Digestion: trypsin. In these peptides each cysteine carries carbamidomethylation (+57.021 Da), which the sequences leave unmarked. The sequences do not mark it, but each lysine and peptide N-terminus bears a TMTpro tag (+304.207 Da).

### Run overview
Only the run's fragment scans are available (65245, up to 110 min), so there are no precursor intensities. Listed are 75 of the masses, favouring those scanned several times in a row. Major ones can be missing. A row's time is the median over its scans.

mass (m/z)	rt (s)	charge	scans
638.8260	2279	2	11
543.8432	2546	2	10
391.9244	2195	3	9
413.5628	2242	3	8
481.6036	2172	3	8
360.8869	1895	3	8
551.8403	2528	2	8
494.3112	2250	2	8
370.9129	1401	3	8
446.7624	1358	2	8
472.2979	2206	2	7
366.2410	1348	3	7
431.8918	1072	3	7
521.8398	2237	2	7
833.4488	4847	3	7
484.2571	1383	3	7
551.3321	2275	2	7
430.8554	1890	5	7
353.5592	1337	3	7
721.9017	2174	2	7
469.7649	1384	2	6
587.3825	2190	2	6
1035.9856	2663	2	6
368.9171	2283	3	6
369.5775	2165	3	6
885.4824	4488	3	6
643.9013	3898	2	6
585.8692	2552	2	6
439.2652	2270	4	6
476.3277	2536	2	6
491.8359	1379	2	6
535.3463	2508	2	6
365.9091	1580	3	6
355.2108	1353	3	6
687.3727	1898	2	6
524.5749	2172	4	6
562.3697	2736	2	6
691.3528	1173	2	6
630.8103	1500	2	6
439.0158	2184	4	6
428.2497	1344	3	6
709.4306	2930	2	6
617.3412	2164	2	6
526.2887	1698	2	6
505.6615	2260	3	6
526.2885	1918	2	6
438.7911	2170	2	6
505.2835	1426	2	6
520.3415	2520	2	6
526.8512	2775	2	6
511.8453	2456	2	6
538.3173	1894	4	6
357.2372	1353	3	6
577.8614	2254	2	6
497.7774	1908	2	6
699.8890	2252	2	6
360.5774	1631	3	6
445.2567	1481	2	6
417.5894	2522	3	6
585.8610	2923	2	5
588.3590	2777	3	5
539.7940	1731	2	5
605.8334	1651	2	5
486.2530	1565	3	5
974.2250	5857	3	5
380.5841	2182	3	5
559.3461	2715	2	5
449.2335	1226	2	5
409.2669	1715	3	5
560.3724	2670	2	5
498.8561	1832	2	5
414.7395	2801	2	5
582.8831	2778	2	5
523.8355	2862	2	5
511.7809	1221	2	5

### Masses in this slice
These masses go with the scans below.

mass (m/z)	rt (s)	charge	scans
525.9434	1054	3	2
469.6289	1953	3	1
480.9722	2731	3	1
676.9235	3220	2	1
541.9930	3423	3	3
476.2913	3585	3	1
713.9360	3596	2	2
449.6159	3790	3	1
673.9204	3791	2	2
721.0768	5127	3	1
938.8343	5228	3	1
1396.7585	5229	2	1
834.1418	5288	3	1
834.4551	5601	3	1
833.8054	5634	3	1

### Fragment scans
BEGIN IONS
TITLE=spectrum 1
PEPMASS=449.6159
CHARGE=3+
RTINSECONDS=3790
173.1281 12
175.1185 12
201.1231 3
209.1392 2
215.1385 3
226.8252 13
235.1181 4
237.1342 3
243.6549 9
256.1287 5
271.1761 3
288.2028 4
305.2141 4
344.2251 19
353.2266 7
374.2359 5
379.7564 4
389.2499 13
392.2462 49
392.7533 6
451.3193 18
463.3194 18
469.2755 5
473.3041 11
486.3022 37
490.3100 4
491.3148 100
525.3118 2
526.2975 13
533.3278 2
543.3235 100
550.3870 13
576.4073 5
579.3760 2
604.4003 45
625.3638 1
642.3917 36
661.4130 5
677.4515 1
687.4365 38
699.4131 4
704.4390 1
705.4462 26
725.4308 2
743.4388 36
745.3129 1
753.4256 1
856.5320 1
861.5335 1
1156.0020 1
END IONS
Fragment assignments:
y1+ +R 175.1185
y2+ +L 288.2028
y3+ +T 389.2499
y4+ +P 486.3022
y4++ 243.6549
y5+ +G 543.3235
y6+ +V 642.3917
y7+ +T 743.4388
b1+ +S 392.2462
b2+ +V 491.3148
b3+ +I 604.4003
b4+ +T 705.4462
b6+ +VG 861.5335
y2-NH3+ 271.1761
y4-NH3+ 469.2755
y5-H2O+ 525.3118
y5-NH3+ 526.2975
y6-NH3+ 625.3638
y7-H2O+ 725.4308
b2-H2O+ 473.3041
b4-H2O+ 687.4365
a2+ 463.3194
a3+ 576.4073
a4+ 677.4515
int TV-CO 173.1281
int TV 201.1231
int IT 215.1385
int GPT 256.1287
tag ion 305.2141
Match: SVITVGPTLR [confident, 99%]

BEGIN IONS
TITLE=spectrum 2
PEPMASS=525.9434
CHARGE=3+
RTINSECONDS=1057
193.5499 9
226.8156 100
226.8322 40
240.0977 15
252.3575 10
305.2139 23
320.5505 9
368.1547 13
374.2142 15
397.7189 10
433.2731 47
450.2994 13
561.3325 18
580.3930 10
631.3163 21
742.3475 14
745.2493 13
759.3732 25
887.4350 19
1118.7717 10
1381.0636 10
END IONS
Fragment assignments:
y3+ +QAR 374.2142
y5+ +QE 631.3163
y6+ +Q 759.3732
y7+ +Q 887.4350
b1+ +Q 433.2731
b2+ +Q 561.3325
y6-NH3+ 742.3475
tag ion 305.2139
Match: QQQQQQEQAR [confident, 99%]

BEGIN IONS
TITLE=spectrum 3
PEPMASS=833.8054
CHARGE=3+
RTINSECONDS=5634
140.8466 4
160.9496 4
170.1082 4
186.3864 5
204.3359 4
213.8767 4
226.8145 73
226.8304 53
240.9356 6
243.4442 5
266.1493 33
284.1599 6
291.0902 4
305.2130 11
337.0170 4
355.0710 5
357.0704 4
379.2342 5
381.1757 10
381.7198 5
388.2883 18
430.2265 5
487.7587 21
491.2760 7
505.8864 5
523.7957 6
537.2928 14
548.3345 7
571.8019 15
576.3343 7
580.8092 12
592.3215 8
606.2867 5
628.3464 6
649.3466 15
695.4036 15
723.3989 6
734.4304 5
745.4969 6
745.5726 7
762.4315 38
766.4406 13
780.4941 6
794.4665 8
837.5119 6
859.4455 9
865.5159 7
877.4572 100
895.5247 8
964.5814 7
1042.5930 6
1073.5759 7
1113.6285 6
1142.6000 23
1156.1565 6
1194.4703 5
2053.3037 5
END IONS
Fragment assignments:
y4+ 780.4941
y5+ +D 895.5247
y6+ +F 1042.5930
y7+ +A 1113.6285
b2+ +DA 491.2760
b3+ +T 592.3215
b4+ +G 649.3466
b5+ +I 762.4315
b6+ +D 877.4572
b8+ +PV 1073.5759
b6-H2O+ 859.4455
b9-H2O+ 1142.6000
a5+ 734.4304
int PVS-H2O 266.1493
int PVS 284.1599
int FDK 695.4036
int AFDK 766.4406
int FDKV 794.4665
tag ion 305.2130
Match: DATGIDPVSLIAFDKVVM [confident, 99%]

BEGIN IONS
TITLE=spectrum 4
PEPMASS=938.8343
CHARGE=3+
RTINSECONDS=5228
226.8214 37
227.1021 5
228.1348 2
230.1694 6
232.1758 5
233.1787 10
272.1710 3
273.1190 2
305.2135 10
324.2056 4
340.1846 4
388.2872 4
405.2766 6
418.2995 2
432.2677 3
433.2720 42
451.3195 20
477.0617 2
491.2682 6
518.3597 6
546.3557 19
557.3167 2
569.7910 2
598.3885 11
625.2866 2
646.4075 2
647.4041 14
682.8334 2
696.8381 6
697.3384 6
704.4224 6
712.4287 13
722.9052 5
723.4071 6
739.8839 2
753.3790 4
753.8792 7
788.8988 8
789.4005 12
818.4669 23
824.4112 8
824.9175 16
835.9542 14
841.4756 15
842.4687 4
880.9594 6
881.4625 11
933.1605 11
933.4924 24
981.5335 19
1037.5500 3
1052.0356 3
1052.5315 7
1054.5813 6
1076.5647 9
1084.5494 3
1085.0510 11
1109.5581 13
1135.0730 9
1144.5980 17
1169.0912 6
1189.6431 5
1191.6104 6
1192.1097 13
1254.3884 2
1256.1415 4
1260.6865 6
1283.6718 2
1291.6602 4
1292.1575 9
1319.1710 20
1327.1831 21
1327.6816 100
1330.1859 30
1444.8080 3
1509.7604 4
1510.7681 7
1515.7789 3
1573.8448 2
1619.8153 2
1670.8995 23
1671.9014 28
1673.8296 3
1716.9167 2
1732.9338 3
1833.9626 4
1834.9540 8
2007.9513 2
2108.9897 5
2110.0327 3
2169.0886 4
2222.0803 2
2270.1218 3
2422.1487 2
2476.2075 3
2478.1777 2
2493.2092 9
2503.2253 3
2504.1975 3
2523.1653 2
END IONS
Fragment assignments: none
Match: unidentified

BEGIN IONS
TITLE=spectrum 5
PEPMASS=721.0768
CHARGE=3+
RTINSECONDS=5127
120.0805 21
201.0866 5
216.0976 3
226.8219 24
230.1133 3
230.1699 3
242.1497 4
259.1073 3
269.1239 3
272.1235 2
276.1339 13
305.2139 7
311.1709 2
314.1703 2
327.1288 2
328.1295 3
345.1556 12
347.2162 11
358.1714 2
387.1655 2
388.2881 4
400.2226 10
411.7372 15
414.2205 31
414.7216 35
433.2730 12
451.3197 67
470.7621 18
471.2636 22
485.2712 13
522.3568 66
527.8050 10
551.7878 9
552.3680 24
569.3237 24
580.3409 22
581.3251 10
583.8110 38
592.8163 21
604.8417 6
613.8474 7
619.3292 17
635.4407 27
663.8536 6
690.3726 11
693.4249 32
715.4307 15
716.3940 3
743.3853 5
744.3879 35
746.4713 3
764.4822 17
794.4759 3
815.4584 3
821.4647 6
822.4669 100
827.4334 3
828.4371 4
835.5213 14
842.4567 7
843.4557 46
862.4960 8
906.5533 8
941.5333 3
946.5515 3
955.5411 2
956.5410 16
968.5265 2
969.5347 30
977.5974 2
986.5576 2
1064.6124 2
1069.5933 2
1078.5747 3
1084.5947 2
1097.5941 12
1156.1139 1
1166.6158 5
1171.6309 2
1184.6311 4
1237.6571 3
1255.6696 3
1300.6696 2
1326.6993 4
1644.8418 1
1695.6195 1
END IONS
Fragment assignments:
y1+ +K 451.3197
y2+ +A 522.3568
y3+ +L 635.4407
y4+ +E 764.4822
y5+ +A 835.5213
y6+ +A 906.5533
y7+ +A 977.5974
b1+ +Q 433.2730
b2+ +F 580.3409
b3+ +L 693.4249
b4+ +E 822.4669
b5+ +F 969.5347
b6+ +Q 1097.5941
b7+ +S 1184.6311
b8+ +A 1255.6696
b9+ +A 1326.6993
y4-H2O+ 746.4713
b7-H2O+ 1166.6158
b8-H2O+ 1237.6571
a4+ 794.4759
a6+ 1069.5933
int AE 201.0866
int QS 216.0976
int SAA 230.1133
int AAE 272.1235
int FQ 276.1339
int AEL 314.1703
int QSAA 358.1714
immonium F 120.0805
tag ion 305.2139
Match: QFLEFQSAAAELAK [confident, 99%]
Probably mixed in: EFYVLQSEFYTK [z=3] - y2+ 552.3680, b2+ 581.3251, y3+ 715.4307, b3+ 744.3879, b4+ 843.4557, y4+ 862.4960, b5+ 956.5410, y6+ 1078.5747, b6+ 1084.5947, b7+ 1171.6309, b8+ 1300.6696

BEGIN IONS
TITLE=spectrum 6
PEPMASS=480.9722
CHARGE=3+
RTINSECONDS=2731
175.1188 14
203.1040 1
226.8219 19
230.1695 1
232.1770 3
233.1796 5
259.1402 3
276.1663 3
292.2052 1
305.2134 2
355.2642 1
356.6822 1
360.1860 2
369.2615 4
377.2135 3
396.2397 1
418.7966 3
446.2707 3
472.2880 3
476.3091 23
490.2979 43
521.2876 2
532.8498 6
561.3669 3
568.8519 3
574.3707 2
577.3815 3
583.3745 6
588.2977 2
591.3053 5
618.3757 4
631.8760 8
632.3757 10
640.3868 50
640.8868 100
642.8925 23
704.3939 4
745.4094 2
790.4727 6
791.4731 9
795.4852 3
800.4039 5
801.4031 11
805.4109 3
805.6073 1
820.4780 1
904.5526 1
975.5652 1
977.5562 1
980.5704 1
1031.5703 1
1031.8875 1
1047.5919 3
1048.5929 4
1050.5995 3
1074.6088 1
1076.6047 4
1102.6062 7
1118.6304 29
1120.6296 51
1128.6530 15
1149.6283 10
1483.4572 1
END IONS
Fragment assignments:
y1+ +R 175.1188
y2+ +T 276.1663
y3+ +T 377.2135
y4+ +L 490.2979
y6+ +VD 704.3939
b1++ +K 369.2615
b2++ +V 418.7966
b3++ +D 476.3091
b4++ +L 532.8498
b5++ +T 583.3745
y2-NH3+ 259.1402
y3-NH3+ 360.1860
y4-H2O+ 472.2880
y5-NH3+ 588.2977
b5-H2O++ 574.3707
tag ion 305.2134
Match: KVDLTTR [confident, 99%]

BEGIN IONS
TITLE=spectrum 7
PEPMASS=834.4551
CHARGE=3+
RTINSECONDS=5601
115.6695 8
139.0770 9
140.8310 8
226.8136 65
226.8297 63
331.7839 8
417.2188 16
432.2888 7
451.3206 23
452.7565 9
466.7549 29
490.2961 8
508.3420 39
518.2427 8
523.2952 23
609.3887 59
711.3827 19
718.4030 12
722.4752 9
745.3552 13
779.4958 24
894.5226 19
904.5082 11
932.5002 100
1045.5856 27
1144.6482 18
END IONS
Fragment assignments:
y1+ +K 451.3206
y2+ +G 508.3420
y3+ +T 609.3887
y4+ +L 722.4752
y5+ +G 779.4958
y6+ +D 894.5226
b2+ +AN 490.2961
b4+ +ID 718.4030
b6+ +DV 932.5002
b7+ +I 1045.5856
b8+ +V 1144.6482
a6+ 904.5082
Match: ANIDDVIVNYWDGLTGK [confident, 99%]

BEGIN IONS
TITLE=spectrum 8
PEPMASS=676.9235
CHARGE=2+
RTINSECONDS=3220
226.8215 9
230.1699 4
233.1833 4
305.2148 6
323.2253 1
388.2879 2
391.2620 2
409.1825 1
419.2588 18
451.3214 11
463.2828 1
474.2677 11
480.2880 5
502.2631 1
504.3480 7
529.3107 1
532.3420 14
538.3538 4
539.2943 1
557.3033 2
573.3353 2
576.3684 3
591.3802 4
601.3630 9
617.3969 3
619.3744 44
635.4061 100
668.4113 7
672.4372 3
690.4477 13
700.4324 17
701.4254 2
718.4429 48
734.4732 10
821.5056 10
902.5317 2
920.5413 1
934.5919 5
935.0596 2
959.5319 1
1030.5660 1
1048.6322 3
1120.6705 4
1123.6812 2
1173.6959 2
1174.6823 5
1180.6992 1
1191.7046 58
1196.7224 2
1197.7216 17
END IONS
Fragment assignments:
y1+ +K 451.3214
y2+ +S 538.3538
y3+ +P 635.4061
y4+ +V 734.4732
y5+ +S 821.5056
y6+ +L 934.5919
b1+ +N 419.2588
b2+ +L 532.3420
b3+ +S 619.3744
b4+ +V 718.4429
b6+ +PS 902.5317
y3-H2O+ 617.3969
b3-H2O+ 601.3630
b4-H2O+ 700.4324
a1+ 391.2620
a2+ 504.3480
a3+ 591.3802
a4+ 690.4477
prec-NH3++ 668.4113
tag ion 305.2148
Match: NLSVPSK [confident, 99%]

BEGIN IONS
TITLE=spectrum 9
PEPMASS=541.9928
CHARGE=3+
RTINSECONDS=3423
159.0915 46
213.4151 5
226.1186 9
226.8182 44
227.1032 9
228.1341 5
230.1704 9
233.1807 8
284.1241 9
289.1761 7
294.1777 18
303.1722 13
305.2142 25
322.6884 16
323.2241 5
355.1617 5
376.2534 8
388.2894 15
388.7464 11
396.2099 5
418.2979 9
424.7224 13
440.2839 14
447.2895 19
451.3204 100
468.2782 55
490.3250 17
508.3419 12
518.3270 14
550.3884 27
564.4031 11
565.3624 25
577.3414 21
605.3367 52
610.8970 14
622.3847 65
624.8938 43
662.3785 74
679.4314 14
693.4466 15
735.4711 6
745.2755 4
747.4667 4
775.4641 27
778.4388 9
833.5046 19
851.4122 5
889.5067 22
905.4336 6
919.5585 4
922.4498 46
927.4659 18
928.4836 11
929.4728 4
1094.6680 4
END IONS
Fragment assignments:
y1+ +K 451.3204
y2+ +G 508.3419
y3+ +G 565.3624
y4+ +G 622.3847
y5+ +L 735.4711
b1+ +A 376.2534
b2+ +A 447.2895
b3+ +A 518.3270
b5+ +SG 662.3785
b6+ +L 775.4641
b7+ +N 889.5067
a6+ 747.4667
int LGG 228.1341
tag ion 305.2142
Match: AAASGLNLGGGK [confident, 99%]

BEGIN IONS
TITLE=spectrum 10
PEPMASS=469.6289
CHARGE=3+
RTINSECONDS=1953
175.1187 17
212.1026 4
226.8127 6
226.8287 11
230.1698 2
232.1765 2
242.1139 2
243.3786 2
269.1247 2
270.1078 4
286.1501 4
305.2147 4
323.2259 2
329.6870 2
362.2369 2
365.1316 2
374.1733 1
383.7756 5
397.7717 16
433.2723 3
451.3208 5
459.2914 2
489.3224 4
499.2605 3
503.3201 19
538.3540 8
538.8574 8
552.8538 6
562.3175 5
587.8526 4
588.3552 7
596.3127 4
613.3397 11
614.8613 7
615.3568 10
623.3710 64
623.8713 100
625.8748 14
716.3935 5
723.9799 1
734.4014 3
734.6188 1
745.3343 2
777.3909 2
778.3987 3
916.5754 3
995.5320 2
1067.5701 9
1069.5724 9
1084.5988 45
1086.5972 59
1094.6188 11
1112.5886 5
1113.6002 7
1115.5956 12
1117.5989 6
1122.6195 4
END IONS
Fragment assignments:
y1+ +R 175.1187
y5+ 613.3397
b1+ +G 362.2369
b2++ +K 397.7717
b4++ +PN 503.3201
b5++ +V 552.8538
y2-NH3+ 286.1501
y4-NH3+ 499.2605
y5-NH3+ 596.3127
tag ion 305.2147
Match: GKPNVQR [probable, 90%]

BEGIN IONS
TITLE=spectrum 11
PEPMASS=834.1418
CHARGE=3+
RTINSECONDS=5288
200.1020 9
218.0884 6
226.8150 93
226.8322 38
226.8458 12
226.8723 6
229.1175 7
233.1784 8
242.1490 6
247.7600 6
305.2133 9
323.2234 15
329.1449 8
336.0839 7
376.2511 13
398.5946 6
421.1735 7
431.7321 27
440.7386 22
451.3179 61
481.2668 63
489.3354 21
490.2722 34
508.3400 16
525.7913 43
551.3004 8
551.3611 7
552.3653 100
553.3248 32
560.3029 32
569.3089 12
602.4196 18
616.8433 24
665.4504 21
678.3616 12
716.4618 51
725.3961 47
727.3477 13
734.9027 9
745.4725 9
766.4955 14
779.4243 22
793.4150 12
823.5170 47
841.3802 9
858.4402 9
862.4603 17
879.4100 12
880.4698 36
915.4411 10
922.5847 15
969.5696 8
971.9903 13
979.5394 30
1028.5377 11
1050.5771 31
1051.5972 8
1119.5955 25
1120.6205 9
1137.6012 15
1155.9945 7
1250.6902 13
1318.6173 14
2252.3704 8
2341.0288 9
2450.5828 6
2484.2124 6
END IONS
Fragment assignments:
y1+ +K 451.3179
y2+ +T 552.3653
y3+ +L 665.4504
y4+ +T 766.4955
y5+ +G 823.5170
y6+ +V 922.5847
b2+ +FT 553.3248
b4+ +PE 779.4243
b5+ +T 880.4698
b6+ +V 979.5394
b7+ +A 1050.5771
b8+ +S 1137.6012
b9+ +L 1250.6902
b5-H2O+ 862.4603
b8-H2O+ 1119.5955
int QAE 329.1449
tag ion 305.2133
Match: FTPETVASLQAEVGTLTK [confident, 99%]

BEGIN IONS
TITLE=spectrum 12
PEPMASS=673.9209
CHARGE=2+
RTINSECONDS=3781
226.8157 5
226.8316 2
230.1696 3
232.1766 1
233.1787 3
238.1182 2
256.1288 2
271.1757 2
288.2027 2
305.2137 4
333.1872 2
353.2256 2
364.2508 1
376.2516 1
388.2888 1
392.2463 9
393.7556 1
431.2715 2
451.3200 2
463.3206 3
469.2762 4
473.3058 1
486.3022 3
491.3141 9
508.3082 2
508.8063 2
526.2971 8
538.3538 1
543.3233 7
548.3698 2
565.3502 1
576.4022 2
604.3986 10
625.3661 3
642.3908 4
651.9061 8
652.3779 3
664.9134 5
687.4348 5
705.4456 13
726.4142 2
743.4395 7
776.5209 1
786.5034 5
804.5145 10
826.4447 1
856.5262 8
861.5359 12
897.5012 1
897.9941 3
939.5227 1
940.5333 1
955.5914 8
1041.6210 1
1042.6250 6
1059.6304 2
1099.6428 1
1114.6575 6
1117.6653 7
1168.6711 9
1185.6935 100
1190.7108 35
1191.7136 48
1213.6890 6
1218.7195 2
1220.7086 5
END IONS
Same neutral mass as scan 1, in a different charge state and at about the same time. Shared peaks include scan 1's b3+, b4+, b6+, y2+, y4+, y5+, y6+ and y7+.
Fragment assignments:
y2+ +LR 288.2027
y4+ +PT 486.3022
y5+ +G 543.3233
y6+ +V 642.3908
y7+ +T 743.4395
y8+ +I 856.5262
y9+ +V 955.5914
b1+ +S 392.2463
b2+ +V 491.3141
b3+ +I 604.3986
b4+ +T 705.4456
b5+ +V 804.5145
b6+ +G 861.5359
b8+ +PT 1059.6304
y2-NH3+ 271.1757
y4-NH3+ 469.2762
y5-NH3+ 526.2971
y6-NH3+ 625.3661
y7-NH3+ 726.4142
b2-H2O+ 473.3058
b4-H2O+ 687.4348
b5-H2O+ 786.5034
b8-H2O+ 1041.6210
a1+ 364.2508
a2+ 463.3206
a3+ 576.4022
a5+ 776.5209
prec-H2O++ 664.9134
int GPT-H2O 238.1182
int GPT 256.1288
tag ion 305.2137
Match: SVITVGPTLR [confident, 99%]

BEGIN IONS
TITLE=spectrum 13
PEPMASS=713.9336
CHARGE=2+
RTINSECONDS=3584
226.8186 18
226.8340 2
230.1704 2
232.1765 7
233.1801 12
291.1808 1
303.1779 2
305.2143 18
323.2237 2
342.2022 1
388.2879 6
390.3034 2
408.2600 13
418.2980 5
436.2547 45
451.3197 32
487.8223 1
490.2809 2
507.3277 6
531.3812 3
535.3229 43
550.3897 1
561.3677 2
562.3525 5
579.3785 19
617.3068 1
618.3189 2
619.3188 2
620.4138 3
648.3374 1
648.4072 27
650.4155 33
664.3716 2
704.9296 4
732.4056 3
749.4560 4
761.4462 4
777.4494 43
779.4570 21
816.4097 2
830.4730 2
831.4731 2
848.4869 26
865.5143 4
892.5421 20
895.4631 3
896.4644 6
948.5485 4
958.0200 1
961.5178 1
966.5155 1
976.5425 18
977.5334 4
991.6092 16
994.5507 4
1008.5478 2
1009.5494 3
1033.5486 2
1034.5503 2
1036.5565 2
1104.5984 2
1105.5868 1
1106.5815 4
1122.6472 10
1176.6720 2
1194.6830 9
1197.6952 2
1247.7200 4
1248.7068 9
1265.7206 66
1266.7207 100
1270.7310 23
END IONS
Fragment assignments:
y1+ +K 451.3197
y2+ +Q 579.3785
y3+ +A 650.4155
y4+ +E 779.4570
y5+ +L 892.5421
y6+ +V 991.6092
b1+ +M 436.2547
b2+ +V 535.3229
b3+ +L 648.4072
b4+ +E 777.4494
b5+ +A 848.4869
b6+ +Q 976.5425
y2-H2O+ 561.3677
y2-NH3+ 562.3525
y4-H2O+ 761.4462
b5-H2O+ 830.4730
a1+ 408.2600
a2+ 507.3277
a3+ 620.4138
a4+ 749.4560
a6+ 948.5485
prec-H2O++ 704.9296
int VLE 342.2022
tag ion 305.2143
Match: MVLEAQK [confident, 99%]

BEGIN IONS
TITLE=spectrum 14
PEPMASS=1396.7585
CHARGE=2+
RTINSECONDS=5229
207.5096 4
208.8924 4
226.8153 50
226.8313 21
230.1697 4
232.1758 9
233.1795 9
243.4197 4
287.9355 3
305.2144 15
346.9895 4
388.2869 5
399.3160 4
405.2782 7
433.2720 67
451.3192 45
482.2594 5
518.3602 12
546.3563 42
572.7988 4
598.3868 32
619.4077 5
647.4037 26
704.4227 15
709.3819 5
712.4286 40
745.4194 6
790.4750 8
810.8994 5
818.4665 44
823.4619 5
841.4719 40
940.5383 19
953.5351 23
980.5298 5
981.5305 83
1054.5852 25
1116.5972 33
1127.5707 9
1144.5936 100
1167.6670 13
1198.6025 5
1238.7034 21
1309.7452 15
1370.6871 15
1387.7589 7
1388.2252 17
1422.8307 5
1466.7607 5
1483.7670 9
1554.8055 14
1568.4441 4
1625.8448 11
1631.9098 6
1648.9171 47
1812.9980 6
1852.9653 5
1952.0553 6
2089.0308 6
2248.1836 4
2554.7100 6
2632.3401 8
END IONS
Fragment assignments:
y1+ +K 451.3192
y2+ +F 598.3868
y3+ +N 712.4286
y4+ +E 841.4719
y5+ +V 940.5383
y6+ +N 1054.5852
y7+ +L 1167.6670
y8+ +A 1238.7034
y9+ +A 1309.7452
y10+ +L 1422.8307
y12+ +PE 1648.9171
b1+ +Q 433.2720
b2+ +I 546.3563
b3+ +T 647.4037
b4+ +G 704.4227
b5+ +N 818.4665
b6+ +Y 981.5305
b7+ +Y 1144.5936
b9+ +PE 1370.6871
b10+ +L 1483.7670
b11+ +A 1554.8055
b12+ +A 1625.8448
b14+ +LN 1852.9653
b15+ +V 1952.0553
y4-H2O+ 823.4619
b7-NH3+ 1127.5707
a1+ 405.2782
a2+ 518.3602
a3+ 619.4077
a5+ 790.4750
a6+ 953.5351
a7+ 1116.5972
prec-H2O++ 1387.7589
int PELAA 482.2594
tag ion 305.2144
Match: QITGNYYPELAALNVENFK [confident, 99%]

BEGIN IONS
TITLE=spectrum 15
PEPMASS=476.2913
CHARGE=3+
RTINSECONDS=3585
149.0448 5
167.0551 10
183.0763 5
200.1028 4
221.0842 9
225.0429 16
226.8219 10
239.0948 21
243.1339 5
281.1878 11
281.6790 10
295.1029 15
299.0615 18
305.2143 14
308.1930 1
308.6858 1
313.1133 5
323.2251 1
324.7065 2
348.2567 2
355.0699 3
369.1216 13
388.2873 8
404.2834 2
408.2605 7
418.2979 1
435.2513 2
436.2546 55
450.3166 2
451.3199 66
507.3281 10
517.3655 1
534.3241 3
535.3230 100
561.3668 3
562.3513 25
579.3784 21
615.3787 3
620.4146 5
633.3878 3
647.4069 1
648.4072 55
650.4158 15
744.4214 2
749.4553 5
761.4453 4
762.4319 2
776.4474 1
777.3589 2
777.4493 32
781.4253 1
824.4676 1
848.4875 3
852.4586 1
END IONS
Same neutral mass as scan 13, in a different charge state and at about the same time. The peaks in common include that scan's b1+, b2+, b3+, b4+, b5+, y1+, y2+ and y3+.
Fragment assignments:
y1+ +K 451.3199
y2+ +Q 579.3784
y3+ +A 650.4158
b1+ +M 436.2546
b2+ +V 535.3230
b3+ +L 648.4072
b4+ +E 777.4493
b5+ +A 848.4875
y2-H2O+ 561.3668
y2-NH3+ 562.3513
y2-NH3++ 281.6790
y3-NH3+ 633.3878
y4-H2O+ 761.4453
y4-NH3+ 762.4319
a1+ 408.2605
a2+ 507.3281
a3+ 620.4146
a4+ 749.4553
int AQ 200.1028
int LE 243.1339
tag ion 305.2143
Match: MVLEAQK [confident, 99%]

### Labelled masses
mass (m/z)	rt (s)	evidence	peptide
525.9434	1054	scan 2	QQQQQQEQAR
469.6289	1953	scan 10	GKPNVQR
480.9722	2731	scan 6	KVDLTTR
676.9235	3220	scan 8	NLSVPSK
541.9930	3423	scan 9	AAASGLNLGGGK
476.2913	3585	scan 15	MVLEAQK
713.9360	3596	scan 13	MVLEAQK
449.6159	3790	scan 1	SVITVGPTLR
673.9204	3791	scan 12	SVITVGPTLR
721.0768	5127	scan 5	QFLEFQSAAAELAK
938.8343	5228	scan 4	no label
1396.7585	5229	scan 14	QITGNYYPELAALNVENFK
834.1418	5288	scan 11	FTPETVASLQAEVGTLTK
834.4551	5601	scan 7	ANIDDVIVNYWDGLTGK
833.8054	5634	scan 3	DATGIDPVSLIAFDKVVM